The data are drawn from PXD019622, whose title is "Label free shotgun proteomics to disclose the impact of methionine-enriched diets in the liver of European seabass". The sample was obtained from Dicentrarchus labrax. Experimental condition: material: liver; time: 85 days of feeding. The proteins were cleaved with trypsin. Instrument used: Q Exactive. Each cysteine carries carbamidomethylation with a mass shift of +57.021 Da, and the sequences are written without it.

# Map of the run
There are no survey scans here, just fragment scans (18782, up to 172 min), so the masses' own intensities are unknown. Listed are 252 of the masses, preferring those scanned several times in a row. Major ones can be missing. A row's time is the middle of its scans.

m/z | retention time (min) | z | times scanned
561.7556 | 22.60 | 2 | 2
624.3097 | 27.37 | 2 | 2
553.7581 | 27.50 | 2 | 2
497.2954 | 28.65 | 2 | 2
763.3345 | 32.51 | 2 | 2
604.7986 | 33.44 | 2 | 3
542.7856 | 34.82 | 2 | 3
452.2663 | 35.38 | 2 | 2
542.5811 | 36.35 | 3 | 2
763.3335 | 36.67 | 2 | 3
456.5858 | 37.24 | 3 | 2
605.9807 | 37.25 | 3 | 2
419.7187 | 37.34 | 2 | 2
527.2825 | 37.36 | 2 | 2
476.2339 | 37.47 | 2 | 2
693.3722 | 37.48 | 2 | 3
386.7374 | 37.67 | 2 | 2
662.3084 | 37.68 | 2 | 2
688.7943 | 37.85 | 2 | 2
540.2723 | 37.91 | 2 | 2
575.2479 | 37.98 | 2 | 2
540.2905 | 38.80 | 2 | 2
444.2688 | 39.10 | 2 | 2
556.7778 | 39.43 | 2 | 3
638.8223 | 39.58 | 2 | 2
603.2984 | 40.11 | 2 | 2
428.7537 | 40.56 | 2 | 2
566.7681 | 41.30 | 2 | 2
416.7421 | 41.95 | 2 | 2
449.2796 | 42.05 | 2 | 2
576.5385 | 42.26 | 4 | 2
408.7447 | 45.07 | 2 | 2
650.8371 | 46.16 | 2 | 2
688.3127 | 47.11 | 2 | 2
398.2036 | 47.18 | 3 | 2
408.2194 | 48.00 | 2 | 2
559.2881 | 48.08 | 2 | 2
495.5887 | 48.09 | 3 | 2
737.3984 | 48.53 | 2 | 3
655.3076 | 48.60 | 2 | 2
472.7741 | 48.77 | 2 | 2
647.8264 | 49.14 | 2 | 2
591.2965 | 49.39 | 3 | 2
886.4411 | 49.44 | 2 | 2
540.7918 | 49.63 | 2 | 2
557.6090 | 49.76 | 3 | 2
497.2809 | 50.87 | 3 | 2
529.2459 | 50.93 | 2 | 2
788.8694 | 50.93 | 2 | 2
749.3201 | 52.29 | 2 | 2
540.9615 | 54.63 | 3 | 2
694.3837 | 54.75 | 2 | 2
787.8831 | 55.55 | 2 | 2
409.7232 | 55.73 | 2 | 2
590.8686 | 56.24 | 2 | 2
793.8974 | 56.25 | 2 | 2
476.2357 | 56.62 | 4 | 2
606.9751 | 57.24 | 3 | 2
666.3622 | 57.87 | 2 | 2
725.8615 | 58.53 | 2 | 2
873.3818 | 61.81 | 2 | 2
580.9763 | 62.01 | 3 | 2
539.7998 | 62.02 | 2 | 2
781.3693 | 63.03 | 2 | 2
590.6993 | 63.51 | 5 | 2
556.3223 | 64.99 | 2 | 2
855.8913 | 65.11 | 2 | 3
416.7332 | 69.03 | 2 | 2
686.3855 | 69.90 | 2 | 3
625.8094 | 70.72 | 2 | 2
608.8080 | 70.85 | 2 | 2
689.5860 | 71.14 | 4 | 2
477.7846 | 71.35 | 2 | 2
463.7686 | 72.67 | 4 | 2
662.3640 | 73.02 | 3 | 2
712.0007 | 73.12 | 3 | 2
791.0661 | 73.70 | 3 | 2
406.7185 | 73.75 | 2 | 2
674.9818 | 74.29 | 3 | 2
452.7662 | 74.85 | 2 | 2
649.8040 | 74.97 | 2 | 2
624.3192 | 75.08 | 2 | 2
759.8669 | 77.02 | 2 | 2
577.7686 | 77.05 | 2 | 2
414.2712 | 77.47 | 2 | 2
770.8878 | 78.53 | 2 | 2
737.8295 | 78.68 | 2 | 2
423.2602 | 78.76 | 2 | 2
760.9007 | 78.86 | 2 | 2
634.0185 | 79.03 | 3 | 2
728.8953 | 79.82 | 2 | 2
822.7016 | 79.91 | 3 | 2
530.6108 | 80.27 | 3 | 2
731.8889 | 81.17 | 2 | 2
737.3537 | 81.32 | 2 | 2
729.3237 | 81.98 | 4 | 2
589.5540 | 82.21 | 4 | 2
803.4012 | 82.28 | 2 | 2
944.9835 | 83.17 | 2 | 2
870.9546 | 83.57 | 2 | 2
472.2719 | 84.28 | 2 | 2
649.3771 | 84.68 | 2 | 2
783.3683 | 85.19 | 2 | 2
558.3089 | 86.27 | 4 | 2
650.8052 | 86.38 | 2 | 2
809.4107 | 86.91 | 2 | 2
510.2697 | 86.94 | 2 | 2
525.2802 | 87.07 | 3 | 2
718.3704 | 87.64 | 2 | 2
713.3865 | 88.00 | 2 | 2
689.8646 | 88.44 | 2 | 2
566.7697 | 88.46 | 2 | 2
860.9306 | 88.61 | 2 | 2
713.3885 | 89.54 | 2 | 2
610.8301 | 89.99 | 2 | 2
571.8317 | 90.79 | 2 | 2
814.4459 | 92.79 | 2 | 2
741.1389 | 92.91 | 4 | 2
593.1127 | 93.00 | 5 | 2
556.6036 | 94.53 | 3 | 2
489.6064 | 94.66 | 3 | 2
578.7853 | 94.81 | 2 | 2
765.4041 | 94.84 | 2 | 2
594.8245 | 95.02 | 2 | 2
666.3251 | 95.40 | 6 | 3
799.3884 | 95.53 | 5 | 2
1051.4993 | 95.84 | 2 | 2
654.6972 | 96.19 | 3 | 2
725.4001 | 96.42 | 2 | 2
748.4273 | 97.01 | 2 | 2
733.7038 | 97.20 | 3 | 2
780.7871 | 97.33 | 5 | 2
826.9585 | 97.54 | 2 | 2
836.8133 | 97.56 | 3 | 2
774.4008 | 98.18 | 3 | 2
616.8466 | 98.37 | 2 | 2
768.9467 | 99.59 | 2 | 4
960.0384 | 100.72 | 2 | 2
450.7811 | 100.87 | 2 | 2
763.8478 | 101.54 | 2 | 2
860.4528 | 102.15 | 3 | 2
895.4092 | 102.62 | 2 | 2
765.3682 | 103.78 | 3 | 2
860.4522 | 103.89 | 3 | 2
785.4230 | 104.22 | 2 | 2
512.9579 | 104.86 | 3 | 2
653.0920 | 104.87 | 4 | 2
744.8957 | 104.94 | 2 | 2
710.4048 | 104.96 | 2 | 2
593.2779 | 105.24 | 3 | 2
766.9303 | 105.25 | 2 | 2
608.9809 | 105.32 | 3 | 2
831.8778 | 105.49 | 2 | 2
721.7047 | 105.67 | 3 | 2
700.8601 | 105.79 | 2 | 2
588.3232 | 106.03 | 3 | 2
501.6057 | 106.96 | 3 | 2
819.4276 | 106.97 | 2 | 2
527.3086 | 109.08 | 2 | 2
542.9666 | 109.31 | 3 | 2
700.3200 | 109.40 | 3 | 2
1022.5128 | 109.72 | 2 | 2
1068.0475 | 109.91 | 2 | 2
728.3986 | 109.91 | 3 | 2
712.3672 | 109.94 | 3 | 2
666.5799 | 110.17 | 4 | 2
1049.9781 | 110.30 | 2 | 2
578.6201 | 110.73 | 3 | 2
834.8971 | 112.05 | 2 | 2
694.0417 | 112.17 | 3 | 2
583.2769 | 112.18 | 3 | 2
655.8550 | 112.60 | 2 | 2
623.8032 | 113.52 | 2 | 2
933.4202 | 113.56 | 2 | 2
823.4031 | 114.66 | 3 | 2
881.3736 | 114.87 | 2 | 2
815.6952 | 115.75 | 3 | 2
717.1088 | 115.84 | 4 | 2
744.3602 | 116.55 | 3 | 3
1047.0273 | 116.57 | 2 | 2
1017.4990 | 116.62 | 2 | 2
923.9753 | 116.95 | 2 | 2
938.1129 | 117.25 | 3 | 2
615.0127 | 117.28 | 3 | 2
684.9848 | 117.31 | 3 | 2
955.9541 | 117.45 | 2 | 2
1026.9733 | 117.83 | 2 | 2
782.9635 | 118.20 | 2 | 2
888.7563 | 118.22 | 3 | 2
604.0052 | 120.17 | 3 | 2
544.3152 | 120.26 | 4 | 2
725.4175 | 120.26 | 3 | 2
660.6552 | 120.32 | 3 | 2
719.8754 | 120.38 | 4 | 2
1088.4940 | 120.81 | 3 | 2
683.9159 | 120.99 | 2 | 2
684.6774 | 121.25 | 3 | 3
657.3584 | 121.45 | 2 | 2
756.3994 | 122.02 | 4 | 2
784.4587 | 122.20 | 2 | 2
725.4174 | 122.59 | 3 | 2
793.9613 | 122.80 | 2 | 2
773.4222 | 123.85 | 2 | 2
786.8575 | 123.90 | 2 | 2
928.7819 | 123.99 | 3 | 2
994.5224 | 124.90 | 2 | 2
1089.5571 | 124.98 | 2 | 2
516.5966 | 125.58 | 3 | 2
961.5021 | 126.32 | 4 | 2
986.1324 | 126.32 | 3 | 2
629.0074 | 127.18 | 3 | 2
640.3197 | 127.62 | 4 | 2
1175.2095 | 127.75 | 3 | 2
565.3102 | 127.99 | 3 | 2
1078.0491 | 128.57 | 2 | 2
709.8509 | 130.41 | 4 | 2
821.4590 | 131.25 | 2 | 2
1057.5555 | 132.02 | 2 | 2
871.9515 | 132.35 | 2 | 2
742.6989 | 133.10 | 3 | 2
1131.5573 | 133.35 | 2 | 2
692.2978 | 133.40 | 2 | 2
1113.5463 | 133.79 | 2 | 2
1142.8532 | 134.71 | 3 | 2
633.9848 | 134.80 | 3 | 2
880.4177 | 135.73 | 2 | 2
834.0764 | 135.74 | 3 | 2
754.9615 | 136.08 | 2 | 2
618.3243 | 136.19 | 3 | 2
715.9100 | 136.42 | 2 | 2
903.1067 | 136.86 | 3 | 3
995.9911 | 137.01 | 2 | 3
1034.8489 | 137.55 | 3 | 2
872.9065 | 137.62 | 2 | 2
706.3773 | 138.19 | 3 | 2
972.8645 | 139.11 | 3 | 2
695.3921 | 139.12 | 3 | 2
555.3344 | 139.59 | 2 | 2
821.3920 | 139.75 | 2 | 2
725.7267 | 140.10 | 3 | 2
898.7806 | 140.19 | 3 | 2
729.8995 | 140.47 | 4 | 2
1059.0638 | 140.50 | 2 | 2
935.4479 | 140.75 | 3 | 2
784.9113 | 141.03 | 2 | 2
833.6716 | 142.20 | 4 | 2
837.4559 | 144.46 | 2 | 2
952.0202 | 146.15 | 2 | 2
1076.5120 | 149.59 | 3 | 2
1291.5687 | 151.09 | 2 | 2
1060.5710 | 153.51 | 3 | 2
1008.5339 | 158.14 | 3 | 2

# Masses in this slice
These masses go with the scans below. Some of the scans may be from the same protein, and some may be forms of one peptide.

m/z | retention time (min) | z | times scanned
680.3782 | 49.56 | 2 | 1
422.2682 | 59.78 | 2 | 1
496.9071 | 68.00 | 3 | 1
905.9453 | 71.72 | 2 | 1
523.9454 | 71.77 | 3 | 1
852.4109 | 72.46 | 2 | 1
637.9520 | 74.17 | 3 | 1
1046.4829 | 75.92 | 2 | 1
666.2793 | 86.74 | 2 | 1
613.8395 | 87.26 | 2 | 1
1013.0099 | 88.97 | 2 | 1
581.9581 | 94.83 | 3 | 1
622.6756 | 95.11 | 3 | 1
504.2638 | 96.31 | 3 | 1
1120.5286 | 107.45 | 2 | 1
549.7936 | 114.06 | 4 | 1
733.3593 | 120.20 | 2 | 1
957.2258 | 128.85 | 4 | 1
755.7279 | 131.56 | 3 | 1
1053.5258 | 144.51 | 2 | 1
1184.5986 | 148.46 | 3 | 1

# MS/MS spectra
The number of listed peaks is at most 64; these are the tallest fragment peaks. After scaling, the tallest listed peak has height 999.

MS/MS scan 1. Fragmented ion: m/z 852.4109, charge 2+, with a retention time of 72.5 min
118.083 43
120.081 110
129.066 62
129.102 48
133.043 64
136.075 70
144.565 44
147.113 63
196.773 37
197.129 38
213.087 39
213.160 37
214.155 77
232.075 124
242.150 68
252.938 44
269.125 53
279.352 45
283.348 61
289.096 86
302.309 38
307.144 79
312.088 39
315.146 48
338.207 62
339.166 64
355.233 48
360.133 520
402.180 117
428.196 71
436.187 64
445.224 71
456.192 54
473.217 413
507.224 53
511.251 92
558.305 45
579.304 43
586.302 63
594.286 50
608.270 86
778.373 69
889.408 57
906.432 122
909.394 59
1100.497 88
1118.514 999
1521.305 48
Peak assignments: 147.113 y1 | 307.144 y2 | 436.187 y3 | 507.224 y4 | 608.270 y5 | 778.373 y7 | 906.432 y8 | 1118.514 y10 | 232.075 b2 | 360.133 b3 | 473.217 b4 | 586.302 b5 | 129.102 y1-H2O | 889.408 y8-NH3 | 1100.497 y10-H2O | 456.192 b4-NH3 | 445.224 a4 | 558.305 a5 | 213.087 int PD | 214.155 int QL-CO | 242.150 int QL | 289.096 int CQ | 355.233 int QLI | 402.180 int CQL | 511.251 int PDQGL | 133.043 imm C(cam)
Candidate peptides:
- ACQLIPDQGLTAECK - almost certain, 99%
Protein: Prosaposin (A0A8C4E0U3)

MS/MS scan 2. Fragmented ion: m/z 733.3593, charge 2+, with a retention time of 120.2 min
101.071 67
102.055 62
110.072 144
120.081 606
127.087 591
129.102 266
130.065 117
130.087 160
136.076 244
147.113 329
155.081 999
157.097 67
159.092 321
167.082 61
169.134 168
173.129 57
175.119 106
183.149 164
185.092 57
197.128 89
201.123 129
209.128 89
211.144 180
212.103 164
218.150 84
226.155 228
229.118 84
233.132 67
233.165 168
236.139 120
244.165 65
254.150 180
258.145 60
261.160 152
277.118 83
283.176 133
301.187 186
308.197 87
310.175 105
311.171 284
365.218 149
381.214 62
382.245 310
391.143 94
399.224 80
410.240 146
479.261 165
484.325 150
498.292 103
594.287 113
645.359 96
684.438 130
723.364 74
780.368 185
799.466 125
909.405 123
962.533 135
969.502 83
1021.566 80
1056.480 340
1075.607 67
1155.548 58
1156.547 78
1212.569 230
Peak assignments: 147.113 y1 | 218.150 y2 | 365.218 y3 | 479.261 y4 | 594.287 y5 | 780.368 y6 | 909.405 y7 | 1056.480 y8 | 1155.548 y9 | 1212.569 y10 | 155.081 b2 | 254.150 b3 | 311.171 b4 | 410.240 b5 | 129.102 y1-H2O | 130.087 y1-NH3 | 201.123 y2-NH3 | 236.139 b3-H2O | 127.087 a2 | 226.155 a3 | 283.176 a4 | 382.245 a5 | 157.097 int VG | 169.134 int PV-CO | 197.128 int PV | 277.118 int FE | 102.055 imm E | 120.081 imm F | 159.092 imm W | 1156.547 y9 M+1
Candidate peptides:
- GPVGVFEWDNFAK - almost certain, 99%
Protein: Phosphoglycerate kinase (pgk1, A0A8C4IFY6)

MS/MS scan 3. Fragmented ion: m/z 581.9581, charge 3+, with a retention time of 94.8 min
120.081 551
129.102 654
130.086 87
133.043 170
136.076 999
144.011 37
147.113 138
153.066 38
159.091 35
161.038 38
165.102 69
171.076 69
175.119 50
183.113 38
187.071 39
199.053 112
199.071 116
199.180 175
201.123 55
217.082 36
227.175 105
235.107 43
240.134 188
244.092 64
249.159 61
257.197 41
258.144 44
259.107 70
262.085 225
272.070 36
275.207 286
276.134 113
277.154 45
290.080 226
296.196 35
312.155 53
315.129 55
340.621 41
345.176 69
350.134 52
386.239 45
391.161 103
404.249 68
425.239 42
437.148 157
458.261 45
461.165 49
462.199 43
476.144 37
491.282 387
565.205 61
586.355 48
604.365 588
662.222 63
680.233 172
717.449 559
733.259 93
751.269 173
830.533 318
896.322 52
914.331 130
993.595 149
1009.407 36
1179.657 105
Peak assignments: 147.113 y1 | 275.207 y2 | 404.249 y3 | 491.282 y4 | 604.365 y5 | 717.449 y6 | 830.533 y7 | 993.595 y8 | 1179.657 y10 | 290.080 b2 | 437.148 b3 | 565.205 b4 | 680.233 b5 | 751.269 b6 | 914.331 b7 | 129.102 y1-H2O | 130.086 y1-NH3 | 257.197 y2-H2O | 386.239 y3-H2O | 586.355 y5-H2O | 272.070 b2-H2O | 662.222 b5-H2O | 733.259 b6-H2O | 896.322 b7-H2O | 1009.407 b8-H2O | 133.043 a1 | 262.085 a2 | 183.113 int LS-H2O | 187.071 int DA | 199.071 int SE-H2O | 199.180 int LL-CO | 201.123 int LS | 217.082 int SE | 227.175 int LL | 235.107 int AY | 240.134 int EK-H2O | 244.092 int QD | 249.159 int YL-CO | 258.144 int EK | 276.134 int FQ | 277.154 int YL | 315.129 int QDA | 345.176 int SEK | 350.134 int DAY | 391.161 int FQD | 458.261 int LSEK | 462.199 int FQDA | 120.081 imm F | 136.076 imm Y
Candidate peptides:
- CEFQDAYLLLSEKK - almost certain, 99%
Protein: 60 kDa heat shock protein, mitochondrial (hspd1, A0A8P4KN40)

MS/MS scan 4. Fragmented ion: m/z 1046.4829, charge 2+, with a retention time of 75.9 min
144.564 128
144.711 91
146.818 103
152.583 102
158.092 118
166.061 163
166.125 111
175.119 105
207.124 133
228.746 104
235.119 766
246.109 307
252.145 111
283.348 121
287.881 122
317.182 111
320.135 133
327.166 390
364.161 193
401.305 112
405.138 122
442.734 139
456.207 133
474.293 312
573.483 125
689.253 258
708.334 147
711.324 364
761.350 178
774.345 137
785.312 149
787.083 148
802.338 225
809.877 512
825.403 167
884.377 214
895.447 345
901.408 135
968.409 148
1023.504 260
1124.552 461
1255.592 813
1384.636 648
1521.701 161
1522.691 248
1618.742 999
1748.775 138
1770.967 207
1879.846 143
Peak assignments: 175.119 y1 | 711.324 y6 | 895.447 y8 | 1023.504 y9 | 1124.552 y10 | 1255.592 y11 | 1384.636 y12 | 1521.701 y13 | 761.350 y13^2+ | 1618.742 y14 | 809.877 y14^2+ | 246.109 b3 | 708.334 b7 | 968.409 b9 | 158.092 y1-NH3 | 327.166 b4-H2O | 456.207 b5-H2O | 207.124 int PH-CO | 235.119 int PH | 364.161 int EPH | 1522.691 y13 M+1
Candidate peptides:
- SGTVEPHEMTQAINAMGYR - almost certain, 99%
Protein: Grancalcin (gca, A0A8P4KTW0)

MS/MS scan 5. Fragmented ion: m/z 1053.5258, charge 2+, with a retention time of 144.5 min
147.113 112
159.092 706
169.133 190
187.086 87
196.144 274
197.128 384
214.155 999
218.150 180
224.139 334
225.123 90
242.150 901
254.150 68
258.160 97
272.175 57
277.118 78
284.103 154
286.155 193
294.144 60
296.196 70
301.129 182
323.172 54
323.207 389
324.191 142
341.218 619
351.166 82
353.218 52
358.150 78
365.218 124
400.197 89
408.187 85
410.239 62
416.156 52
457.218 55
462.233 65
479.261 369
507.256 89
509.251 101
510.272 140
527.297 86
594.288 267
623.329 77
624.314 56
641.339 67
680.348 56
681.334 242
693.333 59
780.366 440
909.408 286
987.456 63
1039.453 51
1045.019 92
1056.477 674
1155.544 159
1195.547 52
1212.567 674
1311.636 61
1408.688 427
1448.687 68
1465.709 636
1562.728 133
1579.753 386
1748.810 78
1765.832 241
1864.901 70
Relative to scan 2, this peptide measures about 640.33 Da heavier. Recurring here: that scan's y3, y4, y5, y6, y7, y8, y9 and y10.
Peak assignments: 147.113 y1 | 218.150 y2 | 365.218 y3 | 479.261 y4 | 594.288 y5 | 780.366 y6 | 909.408 y7 | 1056.477 y8 | 1155.544 y9 | 1212.567 y10 | 1311.636 y11 | 1408.688 y12 | 1465.709 y13 | 1579.753 y14 | 1765.832 y15 | 1864.901 y16 | 242.150 b2 | 341.218 b3 | 527.297 b4 | 641.339 b5 | 462.233 y4-NH3 | 1039.453 y8-NH3 | 1195.547 y10-NH3 | 1448.687 y13-NH3 | 1562.728 y14-NH3 | 1748.810 y15-NH3 | 224.139 b2-H2O | 225.123 b2-NH3 | 323.207 b3-H2O | 324.191 b3-NH3 | 510.272 b4-NH3 | 623.329 b5-H2O | 624.314 b5-NH3 | 680.348 b6-H2O | 681.334 b6-NH3 | 214.155 a2 | 1045.019 prec-NH3^2+ | 169.133 int PV-CO | 197.128 int PV | 254.150 int GPV | 258.160 int VW-CO | 277.118 int FE | 286.155 int VW | 301.129 int WN | 353.218 int PVGV | 358.150 int WNG | 400.197 int VWN | 416.156 int WDN | 457.218 int VWNG | 159.092 imm W
Candidate peptides:
- QIVWNGPVGVFEWDNFAK - almost certain, 99%
Protein: Phosphoglycerate kinase (pgk1, A0A8C4IFY6)

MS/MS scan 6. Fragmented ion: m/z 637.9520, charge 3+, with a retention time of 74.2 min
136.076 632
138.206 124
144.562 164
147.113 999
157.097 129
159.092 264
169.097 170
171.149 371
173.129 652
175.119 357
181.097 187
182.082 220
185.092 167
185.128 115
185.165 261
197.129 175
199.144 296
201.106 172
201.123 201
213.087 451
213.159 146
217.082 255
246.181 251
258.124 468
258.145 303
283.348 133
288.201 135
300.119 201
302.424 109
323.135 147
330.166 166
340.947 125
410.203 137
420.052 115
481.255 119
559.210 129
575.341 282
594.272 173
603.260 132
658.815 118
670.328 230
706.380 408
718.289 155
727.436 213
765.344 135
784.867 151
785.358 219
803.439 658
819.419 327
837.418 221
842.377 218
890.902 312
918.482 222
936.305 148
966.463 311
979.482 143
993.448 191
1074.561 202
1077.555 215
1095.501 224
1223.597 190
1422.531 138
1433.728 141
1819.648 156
Peak assignments: 147.113 y1 | 246.181 y2 | 575.341 y5 | 706.380 y6 | 837.418 y7 | 966.463 y8 | 1095.501 y9 | 1223.597 y10 | 784.867 y13^2+ | 842.377 y14^2+ | 890.902 y15^2+ | 594.272 y15^3+ | 201.106 a2 | 300.119 int PDS | 330.166 int SEL
Candidate peptides:
- MPDSEEKEEMMSELVK - almost certain, 99%
Protein: Tryptophan 2,3-dioxygenase (TDO2, A0A8C4NWU7)

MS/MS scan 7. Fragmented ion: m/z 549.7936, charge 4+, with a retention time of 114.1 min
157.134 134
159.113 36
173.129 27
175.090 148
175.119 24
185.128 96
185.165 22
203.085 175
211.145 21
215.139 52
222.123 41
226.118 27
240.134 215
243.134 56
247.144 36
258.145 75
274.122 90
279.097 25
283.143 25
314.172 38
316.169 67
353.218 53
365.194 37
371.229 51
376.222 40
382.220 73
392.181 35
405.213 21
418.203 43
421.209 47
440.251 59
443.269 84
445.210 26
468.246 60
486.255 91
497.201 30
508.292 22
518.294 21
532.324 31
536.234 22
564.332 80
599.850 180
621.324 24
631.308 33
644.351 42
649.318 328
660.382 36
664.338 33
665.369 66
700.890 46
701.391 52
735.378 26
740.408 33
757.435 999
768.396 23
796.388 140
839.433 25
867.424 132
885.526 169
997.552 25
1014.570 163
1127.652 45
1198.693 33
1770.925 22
Peak assignments: 376.222 y3 | 532.324 y4 | 660.382 y5 | 757.435 y6 | 885.526 y7 | 443.269 y7^2+ | 1014.570 y8 | 1127.652 y9 | 564.332 y9^2+ | 1198.693 y10 | 599.850 y10^2+ | 665.369 y11^2+ | 700.890 y12^2+ | 258.145 b2 | 371.229 b3 | 486.255 b4 | 649.318 b5 | 796.388 b6 | 867.424 b7 | 740.408 y6-NH3 | 997.552 y8-NH3 | 240.134 b2-H2O | 353.218 b3-H2O | 468.246 b4-H2O | 631.308 b5-H2O | 621.324 a5 | 768.396 a6 | 839.433 a7 | 157.134 int AL-CO | 175.090 int AM-CO | 185.128 int AL | 203.085 int AM | 215.139 int EL-CO | 226.118 int PQ | 243.134 int EL | 274.122 int AMA | 279.097 int DY | 314.172 int ALE | 316.169 int MAL | 382.220 int PQR | 392.181 int LDY | 445.210 int MALE | 497.201 int DYFA | 701.391 y12^2+ M+1
Candidate peptides:
- KELDYFAMALEKPQRPFL - almost certain, 99%
Protein: Phosphoglycerate kinase (pgk1, A0A8C4IFY6)

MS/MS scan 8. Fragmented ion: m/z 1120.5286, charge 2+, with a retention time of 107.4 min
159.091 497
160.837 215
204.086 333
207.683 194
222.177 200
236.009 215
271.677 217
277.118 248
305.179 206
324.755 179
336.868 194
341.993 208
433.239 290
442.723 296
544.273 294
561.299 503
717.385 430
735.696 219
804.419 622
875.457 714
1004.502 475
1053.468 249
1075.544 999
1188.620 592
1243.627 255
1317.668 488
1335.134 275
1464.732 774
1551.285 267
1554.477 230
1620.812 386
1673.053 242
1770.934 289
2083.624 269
Peak assignments: 305.179 y3 | 433.239 y4 | 561.299 y5 | 717.385 y7 | 804.419 y8 | 875.457 y9 | 1004.502 y10 | 1075.544 y11 | 1188.620 y12 | 1317.668 y13 | 1464.732 y14 | 1620.812 y16 | 544.273 y5-NH3 | 277.118 int FE | 159.091 imm W
Candidate peptides:
- WSSDGSGVFEIAEASGVQQGTK - almost certain, 99%
Protein: Heat shock protein 75 kDa, mitochondrial (trap1, A0A8P4GB56)

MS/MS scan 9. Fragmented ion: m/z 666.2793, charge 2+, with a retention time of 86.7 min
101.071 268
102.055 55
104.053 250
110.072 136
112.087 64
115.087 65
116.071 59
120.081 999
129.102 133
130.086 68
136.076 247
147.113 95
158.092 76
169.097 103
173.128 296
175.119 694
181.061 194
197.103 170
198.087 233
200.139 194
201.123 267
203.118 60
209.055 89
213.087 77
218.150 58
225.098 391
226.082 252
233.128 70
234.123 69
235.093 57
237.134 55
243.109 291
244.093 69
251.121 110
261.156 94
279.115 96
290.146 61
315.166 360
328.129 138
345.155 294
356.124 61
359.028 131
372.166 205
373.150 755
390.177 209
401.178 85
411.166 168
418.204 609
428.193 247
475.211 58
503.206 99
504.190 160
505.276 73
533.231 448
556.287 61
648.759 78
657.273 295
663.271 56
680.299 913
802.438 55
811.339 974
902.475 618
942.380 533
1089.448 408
Peak assignments: 175.119 y1 | 290.146 y2 | 418.204 y3 | 533.231 y4 | 680.299 y5 | 811.339 y6 | 942.380 y7 | 1089.448 y8 | 243.109 b2 | 390.177 b3 | 158.092 y1-NH3 | 401.178 y3-NH3 | 663.271 y5-NH3 | 225.098 b2-H2O | 226.082 b2-NH3 | 372.166 b3-H2O | 373.150 b3-NH3 | 503.206 b4-H2O | 504.190 b4-NH3 | 101.071 a1 | 657.273 prec-H2O^2+ | 244.093 int DQ | 251.121 int FM-CO | 279.115 int FM | 104.053 imm M | 112.087 imm R-NH3 | 120.081 imm F
Candidate peptides:
- QNFMMFDQDR - almost certain, 99%
Protein: Grancalcin (gca, A0A8P4KTW0)

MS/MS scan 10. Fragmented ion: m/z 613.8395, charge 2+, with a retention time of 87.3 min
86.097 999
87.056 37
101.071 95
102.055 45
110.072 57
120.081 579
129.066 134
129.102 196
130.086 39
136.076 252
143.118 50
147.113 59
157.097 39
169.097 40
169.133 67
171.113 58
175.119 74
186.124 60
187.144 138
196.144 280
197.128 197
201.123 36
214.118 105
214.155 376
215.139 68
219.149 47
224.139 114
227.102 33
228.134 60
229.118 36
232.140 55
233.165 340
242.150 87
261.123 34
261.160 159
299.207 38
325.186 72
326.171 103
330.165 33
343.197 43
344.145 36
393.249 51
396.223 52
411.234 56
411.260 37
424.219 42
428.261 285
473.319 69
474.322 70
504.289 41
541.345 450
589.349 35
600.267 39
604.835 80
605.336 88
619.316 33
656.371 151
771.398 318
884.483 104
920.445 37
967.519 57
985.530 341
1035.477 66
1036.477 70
Peak assignments: nothing assigned
Candidate peptides: no reliable match

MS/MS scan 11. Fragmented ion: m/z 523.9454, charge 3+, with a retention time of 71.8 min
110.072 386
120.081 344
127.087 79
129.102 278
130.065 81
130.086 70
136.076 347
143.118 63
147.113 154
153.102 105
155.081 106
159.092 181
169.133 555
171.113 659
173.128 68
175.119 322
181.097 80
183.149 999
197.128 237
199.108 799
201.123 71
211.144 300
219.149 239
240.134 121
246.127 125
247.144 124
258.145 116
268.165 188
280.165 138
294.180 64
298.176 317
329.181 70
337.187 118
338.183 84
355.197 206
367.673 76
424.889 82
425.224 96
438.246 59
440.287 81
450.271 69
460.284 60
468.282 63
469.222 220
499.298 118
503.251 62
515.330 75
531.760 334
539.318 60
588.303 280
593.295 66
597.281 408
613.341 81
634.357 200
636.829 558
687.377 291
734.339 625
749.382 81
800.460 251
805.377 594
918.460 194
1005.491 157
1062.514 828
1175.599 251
Peak assignments: 175.119 y1 | 338.183 y2 | 469.222 y3 | 597.281 y4 | 734.339 y5 | 367.673 y5^2+ | 805.377 y6 | 918.460 y7 | 1005.491 y8 | 503.251 y8^2+ | 1062.514 y9 | 531.760 y9^2+ | 1175.599 y10 | 588.303 y10^2+ | 636.829 y11^2+ | 424.889 y11^3+ | 199.108 b2 | 298.176 b3 | 181.097 b2-H2O | 280.165 b3-H2O | 634.357 b7-H2O | 171.113 a2 | 169.133 int PV-CO | 173.128 int SL-CO | 183.149 int PL-CO | 197.128 int PV | 201.123 int SL | 211.144 int PL | 240.134 int LGS-H2O | 258.145 int LGS | 268.165 int PLG | 294.180 int PVP | 329.181 int GSLA | 355.197 int PLGS | 468.282 int PLGSL | 539.318 int PLGSLA | 110.072 imm H | 136.076 imm Y | 425.224 y11^3+ M+1
Candidate peptides:
- TPVPLGSLAHQMYR - almost certain, 99%
Protein: 3-hydroxyisobutyrate dehydrogenase (hibadhb, A0A8C4NN06)

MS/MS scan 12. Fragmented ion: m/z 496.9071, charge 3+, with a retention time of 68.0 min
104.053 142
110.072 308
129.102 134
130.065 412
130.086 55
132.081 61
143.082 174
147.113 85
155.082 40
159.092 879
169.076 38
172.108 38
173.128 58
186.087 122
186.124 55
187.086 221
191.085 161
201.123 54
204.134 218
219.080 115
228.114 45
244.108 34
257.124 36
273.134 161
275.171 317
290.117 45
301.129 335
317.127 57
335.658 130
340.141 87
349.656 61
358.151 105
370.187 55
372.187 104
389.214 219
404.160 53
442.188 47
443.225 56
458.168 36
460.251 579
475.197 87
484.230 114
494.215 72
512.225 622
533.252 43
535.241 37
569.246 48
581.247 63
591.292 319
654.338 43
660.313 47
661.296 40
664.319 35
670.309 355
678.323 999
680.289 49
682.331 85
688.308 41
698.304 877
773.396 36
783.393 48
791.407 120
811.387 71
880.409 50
Peak assignments: 147.113 y1 | 204.134 y2 | 275.171 y3 | 389.214 y4 | 460.251 y5 | 591.292 y6 | 678.323 y7 | 791.407 y8 | 301.129 b2 | 358.151 b3 | 512.225 b5 | 698.304 b6 | 349.656 b6^2+ | 811.387 b7 | 129.102 y1-H2O | 130.086 y1-NH3 | 186.124 y2-H2O | 372.187 y4-NH3 | 443.225 y5-NH3 | 660.313 y7-H2O | 661.296 y7-NH3 | 773.396 y8-H2O | 340.141 b3-H2O | 494.215 b5-H2O | 680.289 b6-H2O | 880.409 b8-H2O | 273.134 a2 | 484.230 a5 | 670.309 a6 | 783.393 a7 | 155.082 int GP | 173.128 int LS-CO | 186.087 int AN | 191.085 int SM-CO | 201.123 int LS | 219.080 int SM | 244.108 int GW | 257.124 int ANA | 290.117 int SMA | 317.127 int MAN | 404.160 int SMAN | 104.053 imm M | 110.072 imm H | 159.092 imm W
Candidate peptides:
- HYGPGWLSMANAGK - almost certain, 99%
Protein: Peptidyl-prolyl cis-trans isomerase (ppib, A0A8P4KK39)

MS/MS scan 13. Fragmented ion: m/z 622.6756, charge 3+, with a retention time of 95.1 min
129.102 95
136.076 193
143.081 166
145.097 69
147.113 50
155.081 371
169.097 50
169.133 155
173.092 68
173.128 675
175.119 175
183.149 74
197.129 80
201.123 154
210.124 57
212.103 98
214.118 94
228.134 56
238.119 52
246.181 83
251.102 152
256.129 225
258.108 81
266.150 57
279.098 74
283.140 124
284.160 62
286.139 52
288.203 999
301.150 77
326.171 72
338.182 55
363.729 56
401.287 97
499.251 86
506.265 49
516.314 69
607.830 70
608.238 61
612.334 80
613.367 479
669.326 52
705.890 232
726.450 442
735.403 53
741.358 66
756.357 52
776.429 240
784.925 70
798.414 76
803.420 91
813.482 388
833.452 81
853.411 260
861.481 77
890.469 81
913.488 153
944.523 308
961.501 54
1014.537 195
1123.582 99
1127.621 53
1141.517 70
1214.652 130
Peak assignments: 175.119 y1 | 288.203 y2 | 516.314 y4 | 613.367 y5 | 776.429 y6 | 913.488 y7 | 1014.537 y8 | 1127.621 y9 | 1214.652 y10 | 607.830 y10^2+ | 705.890 y12^2+ | 784.925 y14^2+ | 833.452 y15^2+ | 201.123 b2 | 173.128 a2 | 155.081 int PG | 169.133 int PV-CO | 197.129 int PV | 238.119 int PGT-H2O | 256.129 int PGT | 266.150 int PVS-H2O | 284.160 int PVS | 326.171 int PID | 136.076 imm Y
Candidate peptides:
- SLPGTPVSITHYPIDLR - almost certain, 99%
Protein: AMP deaminase (ampd2a, A0A8C4I0F2)
Probable co-eluting peptide: AAAADVILSSNPSYMEVK/3 at m/z 622.65, with 143.081 b2 | 147.113 y1 | 214.118 b3 | 246.181 y2 | 499.251 b6 | 506.265 y4 | 612.334 b7 | 669.326 y5 | 756.357 y6 | 853.411 y7 | 1141.517 y10

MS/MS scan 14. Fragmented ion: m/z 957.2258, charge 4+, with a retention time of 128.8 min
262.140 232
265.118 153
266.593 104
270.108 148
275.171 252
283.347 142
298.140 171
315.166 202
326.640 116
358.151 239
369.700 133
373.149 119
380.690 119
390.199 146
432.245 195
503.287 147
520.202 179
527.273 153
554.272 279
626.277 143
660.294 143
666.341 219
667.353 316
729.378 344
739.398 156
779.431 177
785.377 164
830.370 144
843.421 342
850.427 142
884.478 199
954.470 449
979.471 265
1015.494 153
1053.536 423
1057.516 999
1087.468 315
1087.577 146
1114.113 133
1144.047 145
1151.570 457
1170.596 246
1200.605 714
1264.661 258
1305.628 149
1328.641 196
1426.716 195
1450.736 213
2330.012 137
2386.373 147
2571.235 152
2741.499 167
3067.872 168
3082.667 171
Peak assignments: 262.140 y2 | 432.245 y4 | 729.378 y7 | 843.421 y8 | 1057.516 y10 | 1170.596 y11 | 358.151 b3 | 554.272 b5 | 667.353 b6 | 369.700 b7^2+ | 954.470 b9 | 1053.536 b10 | 527.273 b10^2+ | 1200.605 b11 | 1015.494 b18^2+ | 1144.047 b20^2+ | 1328.641 b24^2+ | 315.166 y3-H2O | 298.140 int PAE
Candidate peptides:
- HGYPVIATDVFPESCKEVQELGAQIVDNPAEVADK - highly likely, 90%
Protein: 3-hydroxyisobutyrate dehydrogenase (hibadhb, A0A8C4NN06)

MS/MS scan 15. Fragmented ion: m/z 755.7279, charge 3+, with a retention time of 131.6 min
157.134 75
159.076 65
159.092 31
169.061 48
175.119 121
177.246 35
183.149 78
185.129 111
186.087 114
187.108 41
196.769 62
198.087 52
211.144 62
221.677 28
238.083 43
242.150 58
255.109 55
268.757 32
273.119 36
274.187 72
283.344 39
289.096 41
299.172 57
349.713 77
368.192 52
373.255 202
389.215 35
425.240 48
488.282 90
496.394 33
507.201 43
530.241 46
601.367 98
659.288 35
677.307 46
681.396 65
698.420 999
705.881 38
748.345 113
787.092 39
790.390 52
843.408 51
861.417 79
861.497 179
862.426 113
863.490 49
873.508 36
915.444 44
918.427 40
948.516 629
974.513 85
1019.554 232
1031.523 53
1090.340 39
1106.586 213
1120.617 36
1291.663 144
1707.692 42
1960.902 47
Peak assignments: 175.119 y1 | 274.187 y2 | 373.255 y3 | 488.282 y4 | 601.367 y5 | 698.420 y6 | 349.713 y6^2+ | 948.516 y8 | 1019.554 y9 | 1106.586 y10 | 1291.663 y12 | 185.129 b2 | 389.215 b4 | 748.345 b8 | 974.513 b10 | 681.396 y6-NH3 | 157.134 a2 | 159.076 int SA | 183.149 int PL-CO | 186.087 int GQ | 211.144 int PL | 242.150 int AGL | 255.109 int GQS-H2O | 273.119 int GQS | 289.096 int GAC | 299.172 int IGQ | 425.240 int PLDV
Candidate peptides:
- LAFGACAGLIGQSASYPLDVVR - almost certain, 98%
Protein: Mitochondrial coenzyme A transporter SLC25A42 (LOC127350270, A0A8C4FDX3)

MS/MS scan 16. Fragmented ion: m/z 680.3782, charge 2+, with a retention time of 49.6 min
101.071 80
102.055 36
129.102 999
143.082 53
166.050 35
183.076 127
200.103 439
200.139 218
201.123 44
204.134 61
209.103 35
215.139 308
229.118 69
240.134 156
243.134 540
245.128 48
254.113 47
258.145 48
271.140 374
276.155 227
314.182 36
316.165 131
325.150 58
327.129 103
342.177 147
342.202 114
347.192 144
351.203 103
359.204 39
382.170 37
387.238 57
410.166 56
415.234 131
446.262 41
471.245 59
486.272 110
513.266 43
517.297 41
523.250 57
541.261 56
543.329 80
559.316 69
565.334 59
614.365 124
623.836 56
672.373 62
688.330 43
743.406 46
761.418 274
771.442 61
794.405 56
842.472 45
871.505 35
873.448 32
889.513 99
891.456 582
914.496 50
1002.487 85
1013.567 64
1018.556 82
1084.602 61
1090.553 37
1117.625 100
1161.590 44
Peak assignments: 276.155 y2 | 347.192 y3 | 446.262 y4 | 517.297 y5 | 761.418 y7 | 889.513 y8 | 1018.556 y9 | 1117.625 y10 | 559.316 y10^2+ | 623.836 y11^2+ | 243.134 b2 | 342.202 b3 | 471.245 b4 | 914.496 b8 | 1013.567 b9 | 1084.602 b10 | 258.145 y2-H2O | 743.406 y7-H2O | 871.505 y8-H2O | 215.139 a2 | 316.165 int PFA | 415.234 int PFAV | 486.272 int PFAVA | 614.365 int PFAVAK | 102.055 imm E
Candidate peptides:
- IEVEKPFAVAKE - almost certain, 99%
Protein: Peptidyl-prolyl cis-trans isomerase (ppib, A0A8P4KK39)

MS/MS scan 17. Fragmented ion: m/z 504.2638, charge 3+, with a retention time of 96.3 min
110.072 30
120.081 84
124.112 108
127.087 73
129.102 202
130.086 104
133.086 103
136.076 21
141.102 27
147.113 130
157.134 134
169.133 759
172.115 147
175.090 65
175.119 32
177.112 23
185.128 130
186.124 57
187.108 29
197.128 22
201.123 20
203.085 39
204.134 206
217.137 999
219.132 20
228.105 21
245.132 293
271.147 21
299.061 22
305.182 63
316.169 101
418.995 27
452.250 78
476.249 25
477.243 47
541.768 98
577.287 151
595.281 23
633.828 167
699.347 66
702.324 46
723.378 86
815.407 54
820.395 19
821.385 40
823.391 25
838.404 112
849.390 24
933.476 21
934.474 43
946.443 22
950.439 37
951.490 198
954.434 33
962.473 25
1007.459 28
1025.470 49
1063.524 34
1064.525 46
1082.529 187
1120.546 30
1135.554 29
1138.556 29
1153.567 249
Peak assignments: 147.113 y1 | 204.134 y2 | 305.182 y3 | 452.250 y4 | 723.378 y6 | 838.404 y7 | 951.490 y8 | 476.249 y8^2+ | 1082.529 y9 | 541.768 y9^2+ | 1153.567 y10 | 577.287 y10^2+ | 633.828 y11^2+ | 699.347 y12^2+ | 245.132 b2 | 129.102 y1-H2O | 130.086 y1-NH3 | 186.124 y2-H2O | 187.108 y2-NH3 | 820.395 y7-H2O | 821.385 y7-NH3 | 933.476 y8-H2O | 1064.525 y9-H2O | 1135.554 y10-H2O | 217.137 a2 | 157.134 int IA-CO | 175.090 int AM-CO | 185.128 int IA | 203.085 int AM | 316.169 int MIA | 120.081 imm F
Candidate peptides:
- IMIAMLDRDFTGK - almost certain, 99%
Protein: Grancalcin (gca, A0A8P4KTW0)

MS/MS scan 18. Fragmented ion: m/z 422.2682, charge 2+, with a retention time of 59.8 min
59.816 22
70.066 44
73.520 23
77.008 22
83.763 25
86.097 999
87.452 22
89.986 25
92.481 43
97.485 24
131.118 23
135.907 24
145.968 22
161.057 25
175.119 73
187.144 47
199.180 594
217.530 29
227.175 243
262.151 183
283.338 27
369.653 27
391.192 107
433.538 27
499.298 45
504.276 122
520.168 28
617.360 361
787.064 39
Peak assignments: 175.119 y1 | 504.276 y4 | 617.360 y5 | 227.175 b2 | 199.180 a2 | 86.097 imm L/I
Candidate peptides:
- ILLESLR - more likely than not, 80%
- another sequence or form - less likely, 20%
Protein: phosphatidylinositol-3,4,5-trisphosphate 5-phosphatase (inppl1a, A0A8C4F2L2), if the peptide is right

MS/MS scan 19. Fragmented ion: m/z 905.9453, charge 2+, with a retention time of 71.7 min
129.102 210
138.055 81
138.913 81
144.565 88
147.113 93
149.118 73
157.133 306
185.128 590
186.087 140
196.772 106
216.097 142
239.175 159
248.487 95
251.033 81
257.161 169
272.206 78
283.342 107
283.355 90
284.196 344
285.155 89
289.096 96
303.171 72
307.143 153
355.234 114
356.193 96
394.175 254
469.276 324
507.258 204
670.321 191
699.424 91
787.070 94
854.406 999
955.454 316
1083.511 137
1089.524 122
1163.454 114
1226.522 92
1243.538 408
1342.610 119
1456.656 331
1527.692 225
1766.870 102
Peak assignments: nothing assigned
Candidate peptides: not identified

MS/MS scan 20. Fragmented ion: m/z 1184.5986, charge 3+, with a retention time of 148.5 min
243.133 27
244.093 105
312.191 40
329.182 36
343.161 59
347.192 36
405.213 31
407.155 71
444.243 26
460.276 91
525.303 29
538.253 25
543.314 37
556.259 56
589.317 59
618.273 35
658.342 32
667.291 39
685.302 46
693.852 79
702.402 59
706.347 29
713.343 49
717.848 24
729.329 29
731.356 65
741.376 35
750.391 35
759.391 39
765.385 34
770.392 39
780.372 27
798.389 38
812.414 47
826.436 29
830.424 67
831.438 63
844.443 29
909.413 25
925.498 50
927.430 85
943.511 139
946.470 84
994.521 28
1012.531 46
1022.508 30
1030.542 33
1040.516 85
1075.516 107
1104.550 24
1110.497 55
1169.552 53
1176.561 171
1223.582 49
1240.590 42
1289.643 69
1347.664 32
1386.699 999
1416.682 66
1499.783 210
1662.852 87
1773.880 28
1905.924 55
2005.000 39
Peak assignments: 347.192 y3 | 460.276 y4 | 589.317 y5 | 702.402 y6 | 831.438 y7 | 946.470 y8 | 1075.516 y9 | 1176.561 y10 | 1289.643 y11 | 1386.699 y12 | 693.852 y12^2+ | 1499.783 y13 | 750.391 y13^2+ | 1662.852 y14 | 1905.924 y16 | 2005.000 y17 | 444.243 b5 | 543.314 b6 | 658.342 b7 | 759.391 b8 | 830.424 b9 | 943.511 b10 | 1030.542 b11 | 1347.664 b14 | 329.182 y3-H2O | 1773.880 y15-NH3 | 525.303 b6-H2O | 741.376 b8-H2O | 812.414 b9-H2O | 925.498 b10-H2O | 1012.531 b11-H2O | 1416.682 b15-H2O | 243.133 int EL | 244.093 int DQ | 312.191 int PLT | 343.161 int VDQ | 405.213 int QYL | 407.155 int DQY | 556.259 int PLTED | 685.302 int PLTEDE
Candidate peptides:
- LVSSGVDTALSTSESLVDQYLPLTEDELELEAK - almost certain, 99%
Protein: Perilipin (plin2, A0A8C4I1R3)

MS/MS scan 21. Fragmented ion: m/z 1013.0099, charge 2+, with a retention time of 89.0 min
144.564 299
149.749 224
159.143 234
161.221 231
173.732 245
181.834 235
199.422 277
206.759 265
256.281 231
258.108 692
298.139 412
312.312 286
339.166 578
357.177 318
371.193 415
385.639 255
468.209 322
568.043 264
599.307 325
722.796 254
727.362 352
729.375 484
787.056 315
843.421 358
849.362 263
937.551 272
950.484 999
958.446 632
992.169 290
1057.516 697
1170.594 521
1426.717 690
Compared with scan 14, the neutral mass is about 1800.87 Da lighter. Recurring here: that scan's y7, y8, y10 and y11.
Peak assignments: 729.375 y7 | 843.421 y8 | 958.446 y9 | 1057.516 y10 | 1170.594 y11 | 1426.717 y14 | 357.177 b3 | 599.307 b5 | 727.362 b7 | 339.166 b3-H2O | 468.209 b4-H2O | 258.108 int QE | 298.139 int PAE | 371.193 int QEL
Candidate peptides:
- EVQELGAQIVDNPAEVADK - highly likely, 90%
Protein: 3-hydroxyisobutyrate dehydrogenase (hibadhb, A0A8C4NN06)

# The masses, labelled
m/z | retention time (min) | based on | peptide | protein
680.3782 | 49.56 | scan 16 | IEVEKPFAVAKE | ppib
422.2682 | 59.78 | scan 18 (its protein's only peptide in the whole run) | ILLESLR (uncertain) | inppl1a, if the peptide is right (rests on one peptide)
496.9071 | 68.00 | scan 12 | HYGPGWLSMANAGK | ppib
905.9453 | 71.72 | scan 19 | unlabelled | -
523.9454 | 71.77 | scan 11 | TPVPLGSLAHQMYR | hibadhb
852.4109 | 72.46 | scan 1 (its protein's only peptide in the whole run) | ACQLIPDQGLTAECK | Prosaposin (A0A8C4E0U3) (rests on one peptide)
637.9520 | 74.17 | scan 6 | MPDSEEKEEMMSELVK | TDO2
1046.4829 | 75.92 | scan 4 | SGTVEPHEMTQAINAMGYR | gca
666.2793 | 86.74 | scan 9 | QNFMMFDQDR | gca
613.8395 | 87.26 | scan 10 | unlabelled | -
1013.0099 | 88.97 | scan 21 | EVQELGAQIVDNPAEVADK | hibadhb
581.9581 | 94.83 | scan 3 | CEFQDAYLLLSEKK | hspd1
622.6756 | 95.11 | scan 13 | SLPGTPVSITHYPIDLR | ampd2a
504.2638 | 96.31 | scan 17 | IMIAMLDRDFTGK | gca
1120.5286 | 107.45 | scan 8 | WSSDGSGVFEIAEASGVQQGTK | trap1
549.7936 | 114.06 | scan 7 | KELDYFAMALEKPQRPFL | pgk1
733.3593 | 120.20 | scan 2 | GPVGVFEWDNFAK | pgk1
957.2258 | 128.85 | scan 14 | HGYPVIATDVFPESCKEVQELGAQIVDNPAEVADK | hibadhb
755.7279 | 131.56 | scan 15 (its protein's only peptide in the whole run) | LAFGACAGLIGQSASYPLDVVR | Mitochondrial coenzyme A transporter SLC25A42 (A0A8C4FDX3) (rests on one peptide)
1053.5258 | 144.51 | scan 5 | QIVWNGPVGVFEWDNFAK | pgk1
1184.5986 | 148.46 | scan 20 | LVSSGVDTALSTSESLVDQYLPLTEDELELEAK | plin2

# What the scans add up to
- Scans 2, 5 and 7: 3 peptides of Phosphoglycerate kinase (pgk1, A0A8C4IFY6). These scans cover residues 193-210 and 334-351 of its 418 residues.
- Scans 4, 9 and 17: 3 peptides of Grancalcin (gca, A0A8P4KTW0). These scans cover residues 125-137 and 155-183 of its 246 residues.
- Scans 11, 14 and 21: 3 peptides of 3-hydroxyisobutyrate dehydrogenase (hibadhb, A0A8C4NN06). These scans cover residues 54-88 and 291-304 of its 329 residues.
- Scans 12 and 16: 2 peptides of Peptidyl-prolyl cis-trans isomerase (ppib, A0A8P4KK39). These scans cover residues 132-145 and 205-216 of its 216 residues.